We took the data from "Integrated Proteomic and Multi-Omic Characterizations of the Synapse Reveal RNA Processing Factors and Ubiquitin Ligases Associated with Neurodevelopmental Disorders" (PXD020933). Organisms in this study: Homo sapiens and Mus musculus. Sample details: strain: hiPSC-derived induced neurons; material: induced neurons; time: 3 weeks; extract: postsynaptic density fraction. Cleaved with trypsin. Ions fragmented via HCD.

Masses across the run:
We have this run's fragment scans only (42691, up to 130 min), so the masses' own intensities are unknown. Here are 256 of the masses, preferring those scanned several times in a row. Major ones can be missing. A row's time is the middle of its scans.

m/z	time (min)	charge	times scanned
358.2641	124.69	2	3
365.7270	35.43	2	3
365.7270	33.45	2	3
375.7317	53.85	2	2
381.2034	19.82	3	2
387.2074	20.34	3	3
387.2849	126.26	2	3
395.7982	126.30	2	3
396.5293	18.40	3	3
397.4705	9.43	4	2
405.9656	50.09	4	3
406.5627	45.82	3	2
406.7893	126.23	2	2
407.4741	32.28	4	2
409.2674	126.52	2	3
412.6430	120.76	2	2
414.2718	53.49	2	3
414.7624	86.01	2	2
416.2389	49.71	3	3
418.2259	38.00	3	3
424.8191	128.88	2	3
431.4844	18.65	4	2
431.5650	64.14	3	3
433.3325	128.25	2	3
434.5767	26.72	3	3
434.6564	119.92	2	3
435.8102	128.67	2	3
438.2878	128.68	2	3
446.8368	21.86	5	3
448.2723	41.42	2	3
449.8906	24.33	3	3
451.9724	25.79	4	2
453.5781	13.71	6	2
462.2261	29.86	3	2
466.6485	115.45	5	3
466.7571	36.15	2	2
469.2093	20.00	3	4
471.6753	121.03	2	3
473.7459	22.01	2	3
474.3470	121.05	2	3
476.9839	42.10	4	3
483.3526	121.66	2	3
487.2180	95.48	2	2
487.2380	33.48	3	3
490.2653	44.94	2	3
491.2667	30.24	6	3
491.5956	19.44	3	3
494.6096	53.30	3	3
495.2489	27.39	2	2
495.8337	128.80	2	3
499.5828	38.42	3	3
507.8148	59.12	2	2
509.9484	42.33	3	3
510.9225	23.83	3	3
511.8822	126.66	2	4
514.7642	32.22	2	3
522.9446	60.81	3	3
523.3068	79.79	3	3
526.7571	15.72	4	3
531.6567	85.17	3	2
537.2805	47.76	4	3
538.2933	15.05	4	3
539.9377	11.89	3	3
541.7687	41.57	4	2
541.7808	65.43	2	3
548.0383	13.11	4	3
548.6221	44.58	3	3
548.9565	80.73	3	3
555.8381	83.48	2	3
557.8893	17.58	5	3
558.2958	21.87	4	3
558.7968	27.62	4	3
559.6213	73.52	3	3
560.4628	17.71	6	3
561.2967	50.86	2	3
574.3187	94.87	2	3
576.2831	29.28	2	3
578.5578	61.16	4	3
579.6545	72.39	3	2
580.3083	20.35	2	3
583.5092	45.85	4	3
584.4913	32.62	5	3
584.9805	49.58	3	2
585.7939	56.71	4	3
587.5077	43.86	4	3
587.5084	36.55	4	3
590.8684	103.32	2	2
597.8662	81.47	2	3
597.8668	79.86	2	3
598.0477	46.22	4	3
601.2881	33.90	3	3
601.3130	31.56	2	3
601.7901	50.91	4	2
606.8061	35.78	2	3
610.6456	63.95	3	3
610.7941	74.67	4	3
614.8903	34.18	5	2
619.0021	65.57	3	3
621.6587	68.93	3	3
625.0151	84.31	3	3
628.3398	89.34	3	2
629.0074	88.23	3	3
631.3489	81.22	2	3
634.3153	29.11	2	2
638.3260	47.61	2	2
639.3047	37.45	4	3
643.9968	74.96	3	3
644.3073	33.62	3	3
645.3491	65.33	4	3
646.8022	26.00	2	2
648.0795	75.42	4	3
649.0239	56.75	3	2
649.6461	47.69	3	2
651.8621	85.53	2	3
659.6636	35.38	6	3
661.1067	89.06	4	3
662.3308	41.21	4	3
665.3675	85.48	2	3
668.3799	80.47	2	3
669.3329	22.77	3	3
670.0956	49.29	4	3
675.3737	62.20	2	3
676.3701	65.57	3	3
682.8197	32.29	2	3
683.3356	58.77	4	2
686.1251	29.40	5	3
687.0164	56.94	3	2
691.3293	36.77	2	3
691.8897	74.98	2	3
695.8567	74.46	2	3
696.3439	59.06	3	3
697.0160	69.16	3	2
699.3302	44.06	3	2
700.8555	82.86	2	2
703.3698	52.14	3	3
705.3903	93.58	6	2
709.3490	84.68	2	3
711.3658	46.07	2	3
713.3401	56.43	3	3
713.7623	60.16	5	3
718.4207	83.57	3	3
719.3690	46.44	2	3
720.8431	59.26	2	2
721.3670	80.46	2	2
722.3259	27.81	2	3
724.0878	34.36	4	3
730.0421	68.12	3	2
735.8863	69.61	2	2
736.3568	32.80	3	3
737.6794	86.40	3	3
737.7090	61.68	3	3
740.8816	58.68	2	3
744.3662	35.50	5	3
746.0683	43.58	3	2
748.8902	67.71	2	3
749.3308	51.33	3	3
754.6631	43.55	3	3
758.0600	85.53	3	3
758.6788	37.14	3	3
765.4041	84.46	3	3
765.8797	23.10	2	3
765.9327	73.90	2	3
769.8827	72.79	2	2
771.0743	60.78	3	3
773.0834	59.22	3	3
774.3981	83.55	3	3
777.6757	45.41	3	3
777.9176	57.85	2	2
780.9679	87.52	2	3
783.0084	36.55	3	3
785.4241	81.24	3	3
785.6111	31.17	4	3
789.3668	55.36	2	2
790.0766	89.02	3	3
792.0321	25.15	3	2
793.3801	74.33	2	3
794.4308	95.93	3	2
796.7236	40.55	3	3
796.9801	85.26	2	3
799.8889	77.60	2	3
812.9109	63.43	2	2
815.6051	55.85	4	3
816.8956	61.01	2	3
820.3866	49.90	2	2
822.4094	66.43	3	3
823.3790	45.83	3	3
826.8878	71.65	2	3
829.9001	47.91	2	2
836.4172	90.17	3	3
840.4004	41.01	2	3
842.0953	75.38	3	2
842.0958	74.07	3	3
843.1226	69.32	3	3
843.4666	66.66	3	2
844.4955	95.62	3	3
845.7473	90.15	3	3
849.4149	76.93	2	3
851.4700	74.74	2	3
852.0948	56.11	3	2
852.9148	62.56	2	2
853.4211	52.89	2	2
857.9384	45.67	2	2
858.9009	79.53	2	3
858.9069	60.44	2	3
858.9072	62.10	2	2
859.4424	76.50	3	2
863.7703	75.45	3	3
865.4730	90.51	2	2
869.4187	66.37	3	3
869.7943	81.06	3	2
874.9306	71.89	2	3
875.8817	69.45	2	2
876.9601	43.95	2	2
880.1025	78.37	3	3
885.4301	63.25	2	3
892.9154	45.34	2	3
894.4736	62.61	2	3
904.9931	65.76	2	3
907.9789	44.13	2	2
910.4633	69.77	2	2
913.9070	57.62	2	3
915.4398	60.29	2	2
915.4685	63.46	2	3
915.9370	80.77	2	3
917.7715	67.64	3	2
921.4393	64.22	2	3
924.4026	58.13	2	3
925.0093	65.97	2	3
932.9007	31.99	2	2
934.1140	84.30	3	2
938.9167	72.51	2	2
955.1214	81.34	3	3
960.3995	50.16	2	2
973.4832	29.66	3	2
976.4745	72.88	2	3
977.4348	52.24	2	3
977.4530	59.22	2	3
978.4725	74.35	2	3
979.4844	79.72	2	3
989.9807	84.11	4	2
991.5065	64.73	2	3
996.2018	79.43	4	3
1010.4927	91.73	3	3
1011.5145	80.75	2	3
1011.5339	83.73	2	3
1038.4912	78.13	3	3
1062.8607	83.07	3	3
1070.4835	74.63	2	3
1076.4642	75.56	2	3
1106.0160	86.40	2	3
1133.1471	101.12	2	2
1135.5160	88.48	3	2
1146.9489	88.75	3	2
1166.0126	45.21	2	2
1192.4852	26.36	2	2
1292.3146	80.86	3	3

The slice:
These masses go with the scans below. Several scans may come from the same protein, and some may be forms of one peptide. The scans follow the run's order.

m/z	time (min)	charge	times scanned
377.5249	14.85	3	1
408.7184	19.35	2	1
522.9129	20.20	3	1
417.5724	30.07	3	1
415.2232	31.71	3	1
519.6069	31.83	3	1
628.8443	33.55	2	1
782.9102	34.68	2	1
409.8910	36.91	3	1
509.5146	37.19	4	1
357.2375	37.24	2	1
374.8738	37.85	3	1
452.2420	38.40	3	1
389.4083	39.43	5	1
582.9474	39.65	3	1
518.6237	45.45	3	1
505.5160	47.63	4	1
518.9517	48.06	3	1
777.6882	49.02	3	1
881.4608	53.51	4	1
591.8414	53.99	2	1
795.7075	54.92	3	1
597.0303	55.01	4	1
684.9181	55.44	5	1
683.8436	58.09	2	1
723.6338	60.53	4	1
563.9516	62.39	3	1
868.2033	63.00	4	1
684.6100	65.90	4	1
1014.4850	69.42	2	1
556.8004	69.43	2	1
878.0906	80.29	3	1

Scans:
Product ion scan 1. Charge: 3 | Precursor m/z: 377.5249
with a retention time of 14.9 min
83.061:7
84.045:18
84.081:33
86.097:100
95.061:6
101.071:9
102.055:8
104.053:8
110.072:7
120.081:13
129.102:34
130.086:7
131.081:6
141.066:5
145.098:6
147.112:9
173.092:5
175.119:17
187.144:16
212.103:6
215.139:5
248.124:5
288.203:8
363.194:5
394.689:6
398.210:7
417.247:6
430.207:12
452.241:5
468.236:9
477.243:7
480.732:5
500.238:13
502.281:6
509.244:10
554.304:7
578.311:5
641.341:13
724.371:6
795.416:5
Interpretation: LGTAM[Oxidation]SHEIR (0.99)
Explained peaks:
ion	m/z
imm. L/I	86.097
imm. E-H2O	84.045
y(1)	175.119
y(9)-H2O++	500.238
y(5)	641.341
y(7)++	430.207
y(9)++	509.244
imm. M	104.053
y(2)	288.203
imm. E	102.055
y(4)	554.304
y(9)-CH4SO++	477.243
imm. H	110.072
y(7)-CH4SO++	398.210
y(6)++	394.689
y(6)-CH4SO	724.371
TA-CO internal	145.098
y(3)	417.247
TA internal	173.092
y(8)++	480.732
y(7)-CH4SO	795.416

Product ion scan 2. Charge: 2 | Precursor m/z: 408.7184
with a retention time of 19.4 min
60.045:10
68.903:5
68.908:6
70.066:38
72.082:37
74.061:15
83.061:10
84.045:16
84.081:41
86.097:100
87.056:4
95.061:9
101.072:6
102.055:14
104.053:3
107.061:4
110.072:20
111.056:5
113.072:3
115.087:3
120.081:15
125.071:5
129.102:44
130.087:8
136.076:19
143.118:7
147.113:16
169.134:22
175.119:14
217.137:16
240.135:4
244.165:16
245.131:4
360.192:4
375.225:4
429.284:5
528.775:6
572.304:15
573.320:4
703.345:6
Interpretation: LMAEGAPK (0.98)
Explained peaks:
ion	m/z
imm. L/I	86.097
y(1)-H2O	129.102
imm. K-NH3	84.081
imm. P	70.066
y(2)	244.165
a(2)	217.137
y(1)	147.113
imm. E-H2O	84.045
y(6)	572.304
imm. E	102.055
y(1)-NH3	130.087
y(7)	703.345
b(2)	245.131
imm. M	104.053

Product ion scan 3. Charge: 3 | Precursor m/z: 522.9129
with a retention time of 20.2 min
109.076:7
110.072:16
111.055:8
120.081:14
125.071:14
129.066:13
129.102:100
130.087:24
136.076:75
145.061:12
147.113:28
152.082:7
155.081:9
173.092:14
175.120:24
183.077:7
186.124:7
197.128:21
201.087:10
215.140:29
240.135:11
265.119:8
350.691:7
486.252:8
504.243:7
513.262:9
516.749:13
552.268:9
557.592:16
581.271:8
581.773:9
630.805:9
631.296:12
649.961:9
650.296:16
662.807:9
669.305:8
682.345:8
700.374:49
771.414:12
Interpretation: EIYENM[Oxidation]APGENKR (0.99)
Explained peaks:
ion	m/z
imm. Y	136.076
y(6)	700.374
a(2)	215.140
y(1)	175.120
y(9)++	516.749
y(7)	771.414
y(10)++ 13C	581.773
y(11)++	662.807
y(11)-CH4SO++	630.805
y(10)++	581.271
y(6)++	350.691

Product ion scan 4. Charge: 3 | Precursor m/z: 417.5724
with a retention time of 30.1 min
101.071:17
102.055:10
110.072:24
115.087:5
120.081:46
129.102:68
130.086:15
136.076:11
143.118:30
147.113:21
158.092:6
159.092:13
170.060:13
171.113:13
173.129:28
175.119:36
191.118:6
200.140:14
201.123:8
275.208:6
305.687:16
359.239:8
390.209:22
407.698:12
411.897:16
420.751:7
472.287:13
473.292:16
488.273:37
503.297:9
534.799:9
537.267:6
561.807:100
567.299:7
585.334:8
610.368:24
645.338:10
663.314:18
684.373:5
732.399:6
Interpretation: KFSRFPEALR (0.99)
Explained peaks:
ion	m/z
y(9)++	561.807
imm. F	120.081
y(4)	488.273
y(1)	175.119
precursor-NH3+++	411.897
imm. E	102.055
y(3)	359.239
y(5)	585.334
y(1)-NH3	158.092
y(6)	732.399

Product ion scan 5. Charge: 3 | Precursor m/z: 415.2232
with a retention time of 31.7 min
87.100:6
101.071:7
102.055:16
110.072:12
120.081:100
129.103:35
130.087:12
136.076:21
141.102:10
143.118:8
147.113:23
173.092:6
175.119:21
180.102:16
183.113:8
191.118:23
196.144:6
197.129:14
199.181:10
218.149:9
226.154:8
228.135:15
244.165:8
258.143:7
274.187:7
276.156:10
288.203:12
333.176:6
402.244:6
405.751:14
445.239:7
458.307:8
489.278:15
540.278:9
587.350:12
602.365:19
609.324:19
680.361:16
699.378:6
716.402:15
Interpretation: LM[Oxidation]AEGAPKWPK (0.60)
Explained peaks:
ion	m/z
y(1)-H2O	129.103
y(1)	147.113
imm. E	102.055
b(2)-CH4SO	197.129
y(1)-NH3	130.087
b(10)-H2O++	540.278
y(2)-H2O	226.154
y(2)	244.165

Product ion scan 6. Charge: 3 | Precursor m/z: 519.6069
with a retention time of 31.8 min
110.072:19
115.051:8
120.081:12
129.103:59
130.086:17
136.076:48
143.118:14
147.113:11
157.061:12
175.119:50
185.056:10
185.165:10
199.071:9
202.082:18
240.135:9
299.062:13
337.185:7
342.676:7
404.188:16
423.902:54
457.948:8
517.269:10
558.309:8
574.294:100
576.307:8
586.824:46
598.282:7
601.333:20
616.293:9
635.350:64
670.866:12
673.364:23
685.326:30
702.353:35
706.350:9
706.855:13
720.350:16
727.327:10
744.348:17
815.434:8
Interpretation: ESAPGALREETLQR (0.90)
Explained peaks:
ion	m/z
y(11)++	635.350
y(11)+++	423.902
y(1)	175.119
y(10)++	586.824
y(12)++	670.866
b(2)-H2O	199.071
y(9)++	558.309

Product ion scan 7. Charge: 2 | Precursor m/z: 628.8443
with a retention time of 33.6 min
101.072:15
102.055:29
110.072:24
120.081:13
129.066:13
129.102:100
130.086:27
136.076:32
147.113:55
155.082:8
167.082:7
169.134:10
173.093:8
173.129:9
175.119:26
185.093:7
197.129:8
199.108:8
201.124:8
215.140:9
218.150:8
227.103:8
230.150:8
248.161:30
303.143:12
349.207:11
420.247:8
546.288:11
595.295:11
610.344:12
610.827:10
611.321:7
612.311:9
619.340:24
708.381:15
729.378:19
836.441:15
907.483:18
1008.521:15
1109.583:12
Interpretation: YRFQLQATTK as its M+1 isotope (0.99)
Explained peaks:
ion	m/z
y(1)-H2O	129.102
y(1)	147.113
imm. Y	136.076
y(2)	248.161
y(1)-NH3	130.086
precursor-H2O++	619.340
b(7)	907.483
b(5)	708.381
b(6)	836.441
b(8)	1008.521
imm. Q	101.072
imm. F	120.081
b(2)-NH3	303.143
b(9)	1109.583
b(4)	595.295
y(3)	349.207
b(9)-H2O++	546.288
y(2)-H2O	230.150
y(4)	420.247
AT-H2O internal	155.082
AT internal	173.093

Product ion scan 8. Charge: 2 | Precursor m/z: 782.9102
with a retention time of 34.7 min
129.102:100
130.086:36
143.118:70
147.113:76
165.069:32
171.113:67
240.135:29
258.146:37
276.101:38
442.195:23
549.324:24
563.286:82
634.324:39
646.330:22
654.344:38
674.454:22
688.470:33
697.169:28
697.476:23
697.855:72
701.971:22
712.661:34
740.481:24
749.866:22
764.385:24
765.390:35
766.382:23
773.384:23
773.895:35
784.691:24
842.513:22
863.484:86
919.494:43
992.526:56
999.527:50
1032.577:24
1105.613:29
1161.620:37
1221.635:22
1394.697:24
Interpretation: M[Oxidation]QKEITALAPSTMK (0.90)
Explained peaks:
ion	m/z
y(1)-H2O	129.102
y(5)	563.286
y(1)	147.113
y(9)	919.494
y(6)	634.324
b(2)	276.101
y(11)	1161.620
y(1)-NH3	130.086
y(10)	1032.577
b(5)	646.330
Probably mixed in: GLSSDLEGEKTTSLK, charge 2, m/z 782.91; its peaks: b(2) 171.113, b(3) 258.146, y(5) 549.324, y(8) 863.484, y(9) 992.526, y(10) 1105.613, y(13) 1394.697

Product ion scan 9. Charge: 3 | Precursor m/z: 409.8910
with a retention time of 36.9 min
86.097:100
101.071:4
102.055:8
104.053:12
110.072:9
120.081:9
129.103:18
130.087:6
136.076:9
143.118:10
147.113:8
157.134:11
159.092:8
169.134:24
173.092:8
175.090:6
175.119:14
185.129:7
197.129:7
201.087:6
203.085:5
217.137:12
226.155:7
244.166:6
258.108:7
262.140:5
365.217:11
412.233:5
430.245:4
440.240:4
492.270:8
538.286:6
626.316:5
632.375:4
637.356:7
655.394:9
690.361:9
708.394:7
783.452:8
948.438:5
Interpretation: LMAEGAPKWPK (0.99)
Explained peaks:
ion	m/z
imm. L/I	86.097
y(1)-H2O	129.103
a(2)	217.137
imm. M	104.053
y(5)	655.394
y(7)	783.452
imm. E	102.055
y(1)	147.113
imm. W	159.092
AE-CO internal	173.092
y(9)++	492.270
AEG internal	258.108
y(2)-H2O	226.155
y(2)	244.166
AE internal	201.087
MA-CO internal	175.090
y(1)-NH3	130.087
MA internal	203.085
y(3)-H2O	412.233
y(3)	430.245

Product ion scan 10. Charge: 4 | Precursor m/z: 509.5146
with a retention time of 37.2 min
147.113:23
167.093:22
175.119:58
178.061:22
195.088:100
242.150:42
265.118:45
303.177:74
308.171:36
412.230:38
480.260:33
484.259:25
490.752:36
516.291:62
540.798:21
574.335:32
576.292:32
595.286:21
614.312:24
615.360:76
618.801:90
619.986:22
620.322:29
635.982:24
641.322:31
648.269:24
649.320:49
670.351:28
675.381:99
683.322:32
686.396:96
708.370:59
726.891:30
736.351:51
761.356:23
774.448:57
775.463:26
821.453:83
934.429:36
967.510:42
Interpretation: INM[Oxidation]AHLC[Carbamidomethyl]VIGSHAVNGVAR (0.98)
Explained peaks:
ion	m/z
y(7)	686.396
y(6)	615.360
y(5)	516.291
y(1)	175.119
y(10)	967.510
y(8)++	412.230
HAV internal	308.171
y(18)+++	641.322
y(14)++	726.891
y(13)++	670.351
y(10)++	484.259
y(11)++	540.798

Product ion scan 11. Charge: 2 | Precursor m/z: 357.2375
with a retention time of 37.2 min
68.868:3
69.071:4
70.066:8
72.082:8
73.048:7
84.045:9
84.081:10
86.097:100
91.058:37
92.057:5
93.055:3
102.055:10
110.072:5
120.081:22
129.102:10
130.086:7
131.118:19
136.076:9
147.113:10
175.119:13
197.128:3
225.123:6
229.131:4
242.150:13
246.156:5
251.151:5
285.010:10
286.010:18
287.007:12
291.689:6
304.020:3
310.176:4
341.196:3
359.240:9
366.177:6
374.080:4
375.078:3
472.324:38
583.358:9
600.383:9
Interpretation: LGALLAR (0.95)
Explained peaks:
ion	m/z
imm. L/I	86.097
y(4)	472.324
y(1)	175.119
b(3)	242.150
y(6)-NH3	583.358
y(6)	600.383
y(3)	359.240
y(2)	246.156
y(2)-NH3	229.131

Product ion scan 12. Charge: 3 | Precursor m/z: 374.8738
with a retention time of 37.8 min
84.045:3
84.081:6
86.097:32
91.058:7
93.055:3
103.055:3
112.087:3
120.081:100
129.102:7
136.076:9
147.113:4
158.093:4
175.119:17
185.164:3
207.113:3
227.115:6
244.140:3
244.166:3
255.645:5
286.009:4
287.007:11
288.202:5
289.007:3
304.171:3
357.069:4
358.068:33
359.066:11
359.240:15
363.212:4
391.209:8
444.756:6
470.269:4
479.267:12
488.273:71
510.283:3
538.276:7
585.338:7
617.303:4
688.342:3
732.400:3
Compared with scan 4, this peptide measures about 128.10 Da lighter. The peaks in common include scan 4's y(1), y(3), y(5) and y(6).
Interpretation: FSRFPEALR (0.99)
Explained peaks:
ion	m/z
imm. F	120.081
y(8)++	488.273
imm. L/I	86.097
y(1)	175.119
y(3)	359.240
y(8)-H2O++	479.267
b(3)	391.209
b(4)	538.276
y(5)	585.338
y(7)++	444.756
y(2)	288.202
y(4)-H2O	470.269
y(1)-NH3	158.093
a(3)	363.212
a(2)	207.113
y(6)	732.400
SR internal	244.140
a(4)	510.283
imm. E-H2O	84.045
imm. R-NH3	112.087

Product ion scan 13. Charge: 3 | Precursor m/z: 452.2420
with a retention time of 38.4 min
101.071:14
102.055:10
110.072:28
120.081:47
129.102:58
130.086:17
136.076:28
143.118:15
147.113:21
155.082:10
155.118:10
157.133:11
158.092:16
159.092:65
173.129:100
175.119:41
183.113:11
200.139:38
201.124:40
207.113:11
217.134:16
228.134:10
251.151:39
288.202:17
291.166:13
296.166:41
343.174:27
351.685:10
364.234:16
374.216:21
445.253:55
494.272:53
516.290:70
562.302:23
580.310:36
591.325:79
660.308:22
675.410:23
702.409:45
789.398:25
Interpretation: LHLESPSPGVYR (0.99)
Explained peaks:
ion	m/z
y(5)	591.325
y(4)	494.272
y(5)++	296.166
y(1)	175.119
b(2)	251.151
b(5)	580.310
imm. H	110.072
imm. Y	136.076
b(5)-H2O	562.302
b(3)	364.234
y(1)-NH3	158.092
imm. E	102.055

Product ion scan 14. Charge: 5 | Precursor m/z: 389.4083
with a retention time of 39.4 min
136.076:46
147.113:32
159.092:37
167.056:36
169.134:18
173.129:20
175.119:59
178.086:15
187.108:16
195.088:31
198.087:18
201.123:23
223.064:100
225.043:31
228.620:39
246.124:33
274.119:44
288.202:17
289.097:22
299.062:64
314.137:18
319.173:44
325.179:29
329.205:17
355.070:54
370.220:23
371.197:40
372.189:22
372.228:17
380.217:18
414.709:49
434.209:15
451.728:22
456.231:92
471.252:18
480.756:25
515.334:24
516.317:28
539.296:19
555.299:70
Interpretation: GHHVEKVDVLSWVHGSR as its M+1 isotope (0.99)
Explained peaks:
ion	m/z
y(4)	456.231
y(5)	555.299
y(1)	175.119
y(7)++	414.709
y(3)	319.173
y(6)++	371.197
y(4)++	228.620
imm. W	159.092
b(2)	195.088
b(8)++	451.728
y(8)++	471.252
b(3)-H2O	314.137

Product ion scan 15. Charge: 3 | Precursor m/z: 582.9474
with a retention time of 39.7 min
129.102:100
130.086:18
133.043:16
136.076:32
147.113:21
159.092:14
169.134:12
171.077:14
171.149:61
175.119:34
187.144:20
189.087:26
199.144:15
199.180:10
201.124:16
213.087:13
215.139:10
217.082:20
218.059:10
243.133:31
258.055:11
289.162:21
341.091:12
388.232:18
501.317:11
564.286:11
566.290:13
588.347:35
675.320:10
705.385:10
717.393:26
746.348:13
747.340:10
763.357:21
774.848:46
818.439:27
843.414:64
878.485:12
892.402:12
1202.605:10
Interpretation: VVGC[Carbamidomethyl]EGSSKPFFYNR (0.90)
Explained peaks:
ion	m/z
y(6)	843.414
a(2)	171.149
y(13)++	774.848
y(1)	175.119
imm. Y	136.076
y(2)	289.162
imm. C(cam)	133.043
b(2)	199.144
y(9)-H2O++	564.286
y(10)	1202.605

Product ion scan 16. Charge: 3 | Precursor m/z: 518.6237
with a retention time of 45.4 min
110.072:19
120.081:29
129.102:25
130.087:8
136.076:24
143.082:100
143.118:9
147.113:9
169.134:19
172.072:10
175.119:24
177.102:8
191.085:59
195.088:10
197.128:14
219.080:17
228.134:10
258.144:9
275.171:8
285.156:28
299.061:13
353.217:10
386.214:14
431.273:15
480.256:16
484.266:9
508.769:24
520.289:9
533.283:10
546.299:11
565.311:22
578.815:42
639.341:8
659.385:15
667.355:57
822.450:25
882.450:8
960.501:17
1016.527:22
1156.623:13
Interpretation: INGIPVEELAKDQK (0.90)
Explained peaks:
ion	m/z
y(10)++	578.815
b(3)	285.156
y(1)-H2O	129.102
y(8)	960.501
y(10)	1156.623
b(2)	228.134
y(1)	147.113
y(2)-NH3	258.144
y(2)	275.171
y(1)-NH3	130.087
Probably mixed in: SMGFIGHYLDQKR, charge 3, m/z 517.93; its peaks: y(1) 175.119, b(2) 219.080, y(3) 431.273, y(4) 546.299, y(5) 659.385, y(6) 822.450, y(8) 1016.527

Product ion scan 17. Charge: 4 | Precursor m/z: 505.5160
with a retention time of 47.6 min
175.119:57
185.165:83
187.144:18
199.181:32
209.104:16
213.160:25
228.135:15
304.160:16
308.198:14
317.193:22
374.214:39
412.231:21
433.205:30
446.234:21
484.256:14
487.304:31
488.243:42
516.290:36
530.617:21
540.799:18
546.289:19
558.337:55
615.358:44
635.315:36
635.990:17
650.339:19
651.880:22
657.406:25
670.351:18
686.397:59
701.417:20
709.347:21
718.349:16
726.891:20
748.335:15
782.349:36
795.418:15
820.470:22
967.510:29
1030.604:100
Compared with scan 10, this peptide measures about 15.99 Da lighter. Recurring here: that scan's y(6), y(7), y(8)++, y(10), y(10)++, y(11)++, y(13)++ and y(14)++. Shifted by that mass, divided by the ion's charge: scan 10's y(18)+++ to 635.990.
Interpretation: INMAHLC[Carbamidomethyl]VIGSHAVNGVAR (0.99)
Explained peaks:
ion	m/z
y(7)	686.397
y(1)	175.119
y(6)	615.358
y(5)	516.290
y(10)	967.510
y(15)+++	530.617
y(8)++	412.231
y(14)++	726.891
y(13)++	670.351
y(11)++	540.799
y(18)+++	635.990
y(15)++	795.418
b(2)	228.135
y(10)++	484.256
Probably mixed in: IVGSKPLYVALAQR, charge 3, m/z 505.64; its peaks: b(2) 213.160, y(3) 374.214, y(5) 558.337, y(6) 657.406, y(7) 820.470, y(9) 1030.604

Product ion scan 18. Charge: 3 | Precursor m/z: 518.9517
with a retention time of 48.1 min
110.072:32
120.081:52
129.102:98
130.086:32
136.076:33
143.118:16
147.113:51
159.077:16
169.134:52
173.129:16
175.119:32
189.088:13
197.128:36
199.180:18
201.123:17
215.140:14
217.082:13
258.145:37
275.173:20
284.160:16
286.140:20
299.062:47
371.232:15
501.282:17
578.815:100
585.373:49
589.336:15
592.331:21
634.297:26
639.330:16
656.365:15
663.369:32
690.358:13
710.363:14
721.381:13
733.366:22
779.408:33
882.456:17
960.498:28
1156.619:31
Against scan 16, this peptide measures about 0.98 Da heavier. Recurring here: scan 16's y(1), y(2), y(8), y(10) and y(10)++. Moved by the same mass: that scan's b(3) to 286.140.
Interpretation: IN[Deamidated]GIPVEELAKDQK (0.98)
Explained peaks:
ion	m/z
y(10)++	578.815
y(1)-H2O	129.102
y(1)	147.113
a(3)	258.145
y(1)-NH3	130.086
y(10)	1156.619
y(8)	960.498
y(2)	275.173
b(3)	286.140
a(2)	201.123
y(5)	589.336
y(13)++	721.381

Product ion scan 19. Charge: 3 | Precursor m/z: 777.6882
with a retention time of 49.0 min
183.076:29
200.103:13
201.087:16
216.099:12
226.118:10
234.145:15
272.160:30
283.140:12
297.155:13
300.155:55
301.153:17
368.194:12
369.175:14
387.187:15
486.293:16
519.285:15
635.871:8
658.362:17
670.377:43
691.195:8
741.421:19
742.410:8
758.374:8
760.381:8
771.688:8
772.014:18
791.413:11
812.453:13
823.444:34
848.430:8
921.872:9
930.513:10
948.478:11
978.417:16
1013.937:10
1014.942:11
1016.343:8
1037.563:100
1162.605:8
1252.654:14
Interpretation: C[Pyro-carbamidomethyl]FSEENHEPLRTQC[Carbamidomethyl]ALAASK (0.35)
Explained peaks:
ion	m/z
y(6)-NH3++	272.160
precursor-NH3+++	772.014
y(12)++	658.362
b(16)++	978.417
y(2)	234.145
y(14)++	791.413
b(17)++	1013.937
b(15)++	921.872
b(8)	1016.343
precursor-H2O+++	771.688
y(8)	848.430

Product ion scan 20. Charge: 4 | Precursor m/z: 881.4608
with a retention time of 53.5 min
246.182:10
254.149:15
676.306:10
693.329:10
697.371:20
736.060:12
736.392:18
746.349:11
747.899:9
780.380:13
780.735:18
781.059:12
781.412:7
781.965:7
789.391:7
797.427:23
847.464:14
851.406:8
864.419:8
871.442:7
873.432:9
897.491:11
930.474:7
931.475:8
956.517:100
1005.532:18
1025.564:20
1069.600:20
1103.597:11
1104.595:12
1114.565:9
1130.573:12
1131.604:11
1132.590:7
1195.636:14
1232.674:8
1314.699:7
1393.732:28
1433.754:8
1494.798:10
Interpretation: VTAINKYGPGEPSPVSETVVTPEAAPEKNPVDVK as its M+3 isotope (0.85)
Explained peaks:
ion	m/z
y(13)	1393.732
y(15)++	797.427
y(13)++	697.371
y(9)	1025.564
y(19)++	1005.532
y(21)+++ 13C	736.392
b(3)-H2O	254.149
y(23)++	1195.636
b(8)	847.464
y(21)+++	736.060
b(11)	1130.573
y(17)++	897.491
y(21)++	1103.597
y(2)	246.182
y(14)	1494.798
y(14)++	747.899

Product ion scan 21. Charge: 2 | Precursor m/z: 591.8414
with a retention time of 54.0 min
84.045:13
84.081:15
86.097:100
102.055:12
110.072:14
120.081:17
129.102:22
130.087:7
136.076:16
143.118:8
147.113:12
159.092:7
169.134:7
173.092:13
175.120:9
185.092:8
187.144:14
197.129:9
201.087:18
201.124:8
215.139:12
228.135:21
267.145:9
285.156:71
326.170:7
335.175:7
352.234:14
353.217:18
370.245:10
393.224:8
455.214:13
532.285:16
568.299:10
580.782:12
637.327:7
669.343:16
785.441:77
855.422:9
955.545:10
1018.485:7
Against scan 16, the neutral mass is about 371.18 Da lighter. Recurring here: that scan's b(2), b(3) and y(1). Shifted by that mass, divided by the ion's charge: scan 16's y(10) to 785.441 (y(7) here), y(10)++ to 393.224 (y(7)++ here).
Interpretation: INGIPVEELAK (0.90)
Explained peaks:
ion	m/z
imm. L/I	86.097
y(7)	785.441
b(3)	285.156
y(1)-H2O	129.102
b(2)	228.135
imm. K-NH3	84.081
PVEE internal	455.214
imm. E-H2O	84.045
imm. E	102.055
y(1)	147.113
y(9)	955.545
PVEEL internal	568.299
b(3)-H2O	267.145
PV internal	197.129
y(7)++	393.224
y(2)-NH3	201.124
y(1)-NH3	130.087
PV-CO internal	169.134
PVE internal	326.170

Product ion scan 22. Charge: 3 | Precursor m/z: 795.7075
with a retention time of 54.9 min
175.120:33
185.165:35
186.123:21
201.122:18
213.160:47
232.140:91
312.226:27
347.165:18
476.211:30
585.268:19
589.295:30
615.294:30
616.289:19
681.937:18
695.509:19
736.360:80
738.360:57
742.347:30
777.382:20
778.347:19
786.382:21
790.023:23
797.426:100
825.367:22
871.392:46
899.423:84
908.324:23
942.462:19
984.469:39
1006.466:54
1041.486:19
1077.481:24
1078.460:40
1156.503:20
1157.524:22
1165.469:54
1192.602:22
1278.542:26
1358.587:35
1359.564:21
Interpretation: GDGRDLQELGDSDKYFIEDGR (0.99)
Explained peaks:
ion	m/z
y(2)	232.140
y(7)	899.423
y(6)	736.360
b(8)	871.392
b(9)	984.469
b(13)	1358.587
y(1)	175.120
b(7)	742.347
y(5)	589.295
y(4)	476.211
y(10)++	615.294
b(19)++	1077.481
precursor-NH3+++	790.023
b(15)++	825.367
b(11)	1156.503
b(10)	1041.486
y(3)	347.165

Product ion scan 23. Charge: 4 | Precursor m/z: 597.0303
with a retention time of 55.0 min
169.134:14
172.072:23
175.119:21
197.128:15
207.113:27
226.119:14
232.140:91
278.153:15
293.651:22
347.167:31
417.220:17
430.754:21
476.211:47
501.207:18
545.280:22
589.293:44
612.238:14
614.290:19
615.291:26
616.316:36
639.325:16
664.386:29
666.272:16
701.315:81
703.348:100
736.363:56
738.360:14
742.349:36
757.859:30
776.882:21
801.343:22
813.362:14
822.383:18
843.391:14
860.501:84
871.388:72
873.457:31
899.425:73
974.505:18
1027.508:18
Same neutral mass as scan 22, at another charge and at about the same time. Shared peaks include scan 22's y(1), y(2), y(3), y(4), y(5), y(6), y(7) and y(10)++.
Interpretation: GDGRDLQELGDSDKYFIEDGR (0.99)
Explained peaks:
ion	m/z
y(2)	232.140
y(12)++	701.315
y(7)	899.425
b(8)	871.388
y(6)	736.363
y(4)	476.211
y(5)	589.293
b(7)	742.349
y(3)	347.167
y(13)++	757.859
y(10)++	615.291
y(1)	175.119
b(6)	614.290
y(14)++	822.383
b(5)	501.207
a(8)	843.391
y(19)+++	738.360

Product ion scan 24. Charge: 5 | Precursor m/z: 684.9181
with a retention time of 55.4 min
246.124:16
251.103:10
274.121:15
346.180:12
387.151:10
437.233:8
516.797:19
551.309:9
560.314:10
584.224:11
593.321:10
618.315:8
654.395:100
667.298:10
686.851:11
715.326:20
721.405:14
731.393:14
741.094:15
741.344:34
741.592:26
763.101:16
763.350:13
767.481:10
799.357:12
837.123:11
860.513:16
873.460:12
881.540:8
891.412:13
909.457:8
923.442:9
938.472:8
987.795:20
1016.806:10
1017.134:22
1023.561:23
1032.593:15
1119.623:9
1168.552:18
Interpretation: VSWSPAEDHNAPIEKYDIEFEDKEM[Oxidation]APEK (0.60)
Explained peaks:
ion	m/z
y(12)++	741.344
b(26)+++ 13C	1017.134
y(25)+++	987.795
b(26)+++	1016.806

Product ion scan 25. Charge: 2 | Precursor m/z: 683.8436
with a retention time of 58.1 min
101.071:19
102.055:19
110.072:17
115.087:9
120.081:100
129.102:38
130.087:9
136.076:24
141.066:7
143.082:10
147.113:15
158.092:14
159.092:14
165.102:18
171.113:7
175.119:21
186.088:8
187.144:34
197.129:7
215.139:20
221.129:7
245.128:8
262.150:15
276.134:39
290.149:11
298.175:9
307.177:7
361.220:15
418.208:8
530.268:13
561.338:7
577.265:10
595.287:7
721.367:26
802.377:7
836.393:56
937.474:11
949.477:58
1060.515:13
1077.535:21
Interpretation: AAFQLDC[Carbamidomethyl]SIVSR (0.99)
Explained peaks:
ion	m/z
imm. F	120.081
y(8)	949.477
y(7)	836.393
FQ internal	276.134
y(6)	721.367
y(1)	175.119
y(9)	1077.535
imm. Q	101.071
y(3)	361.220
y(2)	262.150
y(1)-NH3	158.092
y(9)-H2O++	530.268
y(9)-NH3	1060.515
b(3)	290.149
b(2)	143.082
a(2)	115.087
b(4)	418.208
y(5)	561.338

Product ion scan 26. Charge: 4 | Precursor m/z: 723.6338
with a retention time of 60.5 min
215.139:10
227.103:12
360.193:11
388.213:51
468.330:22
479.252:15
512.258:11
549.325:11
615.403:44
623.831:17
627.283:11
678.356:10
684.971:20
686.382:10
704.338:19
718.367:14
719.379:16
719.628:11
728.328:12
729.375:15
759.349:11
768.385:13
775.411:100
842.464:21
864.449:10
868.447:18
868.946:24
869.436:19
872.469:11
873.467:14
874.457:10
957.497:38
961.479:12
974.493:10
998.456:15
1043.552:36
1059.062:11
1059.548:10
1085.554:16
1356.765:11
Interpretation: RLVVFPTDDISLKC[Carbamidomethyl]EASGKPEVQFR (0.90)
Explained peaks:
ion	m/z
y(6)	775.411
y(6)++	388.213
b(5)	615.403
b(17)-H2O++	957.497
b(9)	1043.552
y(15)++ 13C	868.946
b(4)	468.330
y(12)++	704.338
y(15)++	868.447
precursor-NH3++++	719.379
y(13)++	768.385
PE internal	227.103
precursor-NH3++++ 13C	719.628
b(19)++	1059.062
b(12)	1356.765
y(5)	678.356

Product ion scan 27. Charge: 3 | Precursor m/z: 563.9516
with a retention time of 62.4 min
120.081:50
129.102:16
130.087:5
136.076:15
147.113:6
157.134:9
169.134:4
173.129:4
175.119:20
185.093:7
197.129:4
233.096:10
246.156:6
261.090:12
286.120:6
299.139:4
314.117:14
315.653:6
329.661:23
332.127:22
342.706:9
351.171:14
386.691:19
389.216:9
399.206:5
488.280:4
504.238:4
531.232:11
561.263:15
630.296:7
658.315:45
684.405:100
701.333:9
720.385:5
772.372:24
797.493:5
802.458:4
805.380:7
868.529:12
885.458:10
Interpretation: [Formyl]-HLDHVAALFPGDVDR (0.65)
Explained peaks:
ion	m/z
imm. F	120.081
y(6)	658.315
b(7)	772.372
y(6)++	329.661
y(1)	175.119
b(7)++	386.691
y(5)	561.263
b(6)++	351.171
b(4)	531.232
b(8)	885.458
b(6)	701.333
y(3)	389.216
b(5)	630.296
y(7)	805.380
b(5)++	315.653
y(4)	504.238

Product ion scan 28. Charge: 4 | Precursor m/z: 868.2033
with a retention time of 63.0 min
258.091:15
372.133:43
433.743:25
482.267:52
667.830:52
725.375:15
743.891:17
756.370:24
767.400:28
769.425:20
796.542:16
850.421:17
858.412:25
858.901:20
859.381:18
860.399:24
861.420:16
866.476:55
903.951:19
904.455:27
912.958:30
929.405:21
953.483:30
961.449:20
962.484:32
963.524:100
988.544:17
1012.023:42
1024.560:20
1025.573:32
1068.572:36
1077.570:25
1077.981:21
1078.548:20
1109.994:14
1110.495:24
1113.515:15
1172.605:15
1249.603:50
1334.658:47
Interpretation: WPKETVKPVEVEEGESVVLPC[Carbamidomethyl]NPPPSAEPLR (0.90)
Explained peaks:
ion	m/z
y(9)	963.524
y(8)	866.476
y(12)++	667.830
y(9)++	482.267
y(12)	1334.658
PC[Carbamidomethyl]N internal	372.133
b(18)++	1012.023
b(19)++	1068.572
b(17)++	962.484
b(17)-H2O++	953.483
b(16)++	912.958
b(13)-H2O++	767.400
b(16)-NH3++	904.455
y(10)	1077.570
y(8)++	433.743
y(7)	769.425
b(16)-H2O++	903.951
PC[Carbamidomethyl] internal	258.091

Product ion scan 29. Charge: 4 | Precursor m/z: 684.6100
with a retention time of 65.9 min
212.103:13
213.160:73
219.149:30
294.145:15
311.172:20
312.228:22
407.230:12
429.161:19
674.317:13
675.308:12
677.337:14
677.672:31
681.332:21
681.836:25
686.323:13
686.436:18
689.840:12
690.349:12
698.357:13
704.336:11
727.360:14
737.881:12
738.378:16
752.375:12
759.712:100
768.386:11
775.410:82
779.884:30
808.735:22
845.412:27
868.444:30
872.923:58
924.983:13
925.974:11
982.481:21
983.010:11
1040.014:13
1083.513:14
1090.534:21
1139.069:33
Relative to scan 26, the neutral mass is about 156.10 Da lighter. The peaks in common include scan 26's y(6), y(12)++, y(13)++ and y(15)++. Shifted by that mass: scan 26's b(4) to 312.228 (b(3) here).
Interpretation: LVVFPTDDISLKC[Carbamidomethyl]EASGKPEVQFR (0.90)
Explained peaks:
ion	m/z
y(20)+++	759.712
y(6)	775.410
b(2)	213.160
y(20)++	1139.069
y(15)++	868.444
y(21)+++	808.735
b(3)	312.228
y(19)++	1090.534
PTDD internal	429.161
y(19)+++	727.360
y(16)++	924.983
y(18)++	1040.014
y(13)++	768.386
y(12)++	704.336

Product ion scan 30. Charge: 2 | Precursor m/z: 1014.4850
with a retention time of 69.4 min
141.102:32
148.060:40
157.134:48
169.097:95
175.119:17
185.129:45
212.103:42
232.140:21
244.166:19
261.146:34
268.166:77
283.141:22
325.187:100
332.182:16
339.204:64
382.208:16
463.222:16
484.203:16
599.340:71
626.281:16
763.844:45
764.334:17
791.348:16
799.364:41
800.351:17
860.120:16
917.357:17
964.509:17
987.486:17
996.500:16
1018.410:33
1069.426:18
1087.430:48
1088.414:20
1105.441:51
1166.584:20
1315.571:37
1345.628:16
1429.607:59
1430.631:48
Interpretation: EAAGGNDSSGATSPINPAVALE (0.90)
Explained peaks:
ion	m/z
PIN internal	325.187
PAV internal	268.166
y(6)	599.340
PAVA internal	339.204
b(16)	1429.607
b(13)	1105.441
b(13)-H2O	1087.430
y(1)	148.060
b(15)	1315.571
y(2)	261.146
b(12)	1018.410
NPA internal	283.141
b(13)-NH3	1088.414
b(11)	917.357
NPAV internal	382.208
y(3)	332.182

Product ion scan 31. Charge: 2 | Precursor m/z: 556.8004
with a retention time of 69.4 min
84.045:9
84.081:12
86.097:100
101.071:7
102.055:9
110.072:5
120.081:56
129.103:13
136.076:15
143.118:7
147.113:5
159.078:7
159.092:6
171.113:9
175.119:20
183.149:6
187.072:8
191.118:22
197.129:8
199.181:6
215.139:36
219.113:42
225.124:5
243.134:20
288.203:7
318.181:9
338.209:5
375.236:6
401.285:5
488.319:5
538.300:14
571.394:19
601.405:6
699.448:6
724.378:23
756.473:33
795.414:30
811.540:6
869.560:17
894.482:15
Interpretation: FAVAWYSLR (0.99)
Explained peaks:
ion	m/z
imm. L/I	86.097
imm. F	120.081
b(2)	219.113
y(6)	795.414
y(5)	724.378
a(2)	191.118
y(1)	175.119
imm. Y	136.076
y(7)	894.482
y(4)	538.300
b(3)	318.181
AV internal	171.113
AV-CO internal	143.118
y(2)	288.203
y(3)	375.236
imm. W	159.092
Probably mixed in: ELLGQGLLLR, charge 2, m/z 556.35; its peaks: b(2) 243.134, y(3) 401.285, y(5) 571.394, y(6) 699.448, y(7) 756.473, y(8) 869.560

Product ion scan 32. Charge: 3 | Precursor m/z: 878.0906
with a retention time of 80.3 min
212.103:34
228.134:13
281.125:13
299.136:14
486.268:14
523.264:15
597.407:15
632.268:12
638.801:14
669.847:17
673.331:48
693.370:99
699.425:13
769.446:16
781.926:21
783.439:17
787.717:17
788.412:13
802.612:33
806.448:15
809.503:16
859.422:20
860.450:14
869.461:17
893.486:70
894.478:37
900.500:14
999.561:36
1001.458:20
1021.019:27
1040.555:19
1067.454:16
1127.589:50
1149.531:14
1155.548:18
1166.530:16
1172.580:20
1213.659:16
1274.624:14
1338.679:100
Interpretation: SSFGGVQM[Oxidation]EQVQPNSFSLGIFNSR (0.90)
Explained peaks:
ion	m/z
y(12)	1338.679
y(6)	693.370
y(8)	893.486
y(10)	1127.589
PN internal	212.103
y(9)	1040.555
y(12)++	669.847
b(10)	1067.454
b(11)	1166.530
y(4)	523.264
y(7)	806.448
PNS internal	299.136
PNS-H2O internal	281.125
VQ internal	228.134

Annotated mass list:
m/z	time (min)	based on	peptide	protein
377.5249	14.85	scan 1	LGTAM[Oxidation]SHEIR	L1CAM
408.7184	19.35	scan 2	LMAEGAPK	L1CAM
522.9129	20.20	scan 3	EIYENM[Oxidation]APGENKR	PSMD2
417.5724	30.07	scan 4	KFSRFPEALR	PSMD2
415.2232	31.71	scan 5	LM[Oxidation]AEGAPKWPK (uncertain)	L1CAM, if the peptide is right
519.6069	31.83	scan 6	ESAPGALREETLQR	GGT7
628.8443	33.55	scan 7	YRFQLQATTK as its M+1 isotope	L1CAM
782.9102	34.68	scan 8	M[Oxidation]QKEITALAPSTMK	ACTB (or a close relative)
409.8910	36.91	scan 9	LMAEGAPKWPK	L1CAM
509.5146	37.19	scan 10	INM[Oxidation]AHLC[Carbamidomethyl]VIGSHAVNGVAR	PYGB
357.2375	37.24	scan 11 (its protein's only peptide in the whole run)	LGALLAR	CCK (or a close relative) (rests on one peptide)
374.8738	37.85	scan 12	FSRFPEALR	PSMD2
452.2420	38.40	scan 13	LHLESPSPGVYR	IGSF3
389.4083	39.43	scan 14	GHHVEKVDVLSWVHGSR as its M+1 isotope	GGT7
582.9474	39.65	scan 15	VVGC[Carbamidomethyl]EGSSKPFFYNR	VPS13C
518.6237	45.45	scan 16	INGIPVEELAKDQK	L1CAM
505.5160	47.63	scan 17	INMAHLC[Carbamidomethyl]VIGSHAVNGVAR	PYGB
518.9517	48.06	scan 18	IN[Deamidated]GIPVEELAKDQK	L1CAM
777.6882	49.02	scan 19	C[Pyro-carbamidomethyl]FSEENHEPLRTQC[Carbamidomethyl]ALAASK (only a guess)	VPS35, if the peptide is right
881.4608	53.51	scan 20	VTAINKYGPGEPSPVSETVVTPEAAPEKNPVDVK as its M+3 isotope	L1CAM
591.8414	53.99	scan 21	INGIPVEELAK	L1CAM
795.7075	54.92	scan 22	GDGRDLQELGDSDKYFIEDGR	L1CAM
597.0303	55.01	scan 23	GDGRDLQELGDSDKYFIEDGR	L1CAM
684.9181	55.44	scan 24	VSWSPAEDHNAPIEKYDIEFEDKEM[Oxidation]APEK (uncertain)	L1CAM, if the peptide is right
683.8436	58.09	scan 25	AAFQLDC[Carbamidomethyl]SIVSR	IGSF3
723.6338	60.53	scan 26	RLVVFPTDDISLKC[Carbamidomethyl]EASGKPEVQFR	L1CAM
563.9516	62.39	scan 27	[Formyl]-HLDHVAALFPGDVDR (uncertain)	PYGB, if the peptide is right
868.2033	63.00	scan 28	WPKETVKPVEVEEGESVVLPC[Carbamidomethyl]NPPPSAEPLR	L1CAM
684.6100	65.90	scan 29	LVVFPTDDISLKC[Carbamidomethyl]EASGKPEVQFR	L1CAM
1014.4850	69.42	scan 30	EAAGGNDSSGATSPINPAVALE	L1CAM
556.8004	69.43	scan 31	FAVAWYSLR	IGSF3
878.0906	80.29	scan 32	SSFGGVQM[Oxidation]EQVQPNSFSLGIFNSR	IGSF3

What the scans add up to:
- Scans 1, 2, 7, 9, 16, 18, 20, 21, 22, 23, 26, 28, 29 and 30: 12 peptides of Neural cell adhesion molecule L1 (L1CAM, P32004). These scans cover residues 44-68, 120-168, 368-381, 555-575, 689-722, 989-998 and 1236-1257 of its 1257 residues. Scans 5 and 24 may belong here too.
- Scans 3, 4 and 12: 3 peptides of 26S proteasome non-ATPase regulatory subunit 2 (PSMD2, Q13200). These scans cover residues 108-120 and 258-267 of its 908 residues.
- Scans 6 and 14: 2 peptides of Glutathione hydrolase 7 (GGT7, Q9UJ14). These scans cover residues 207-220 and 623-639 of its 662 residues.
- Scans 13, 25, 31 and 32: 4 peptides of Immunoglobulin superfamily member 3 (IGSF3, O75054). These scans cover residues 479-502, 891-902, 968-979 and 986-994 of its 1194 residues.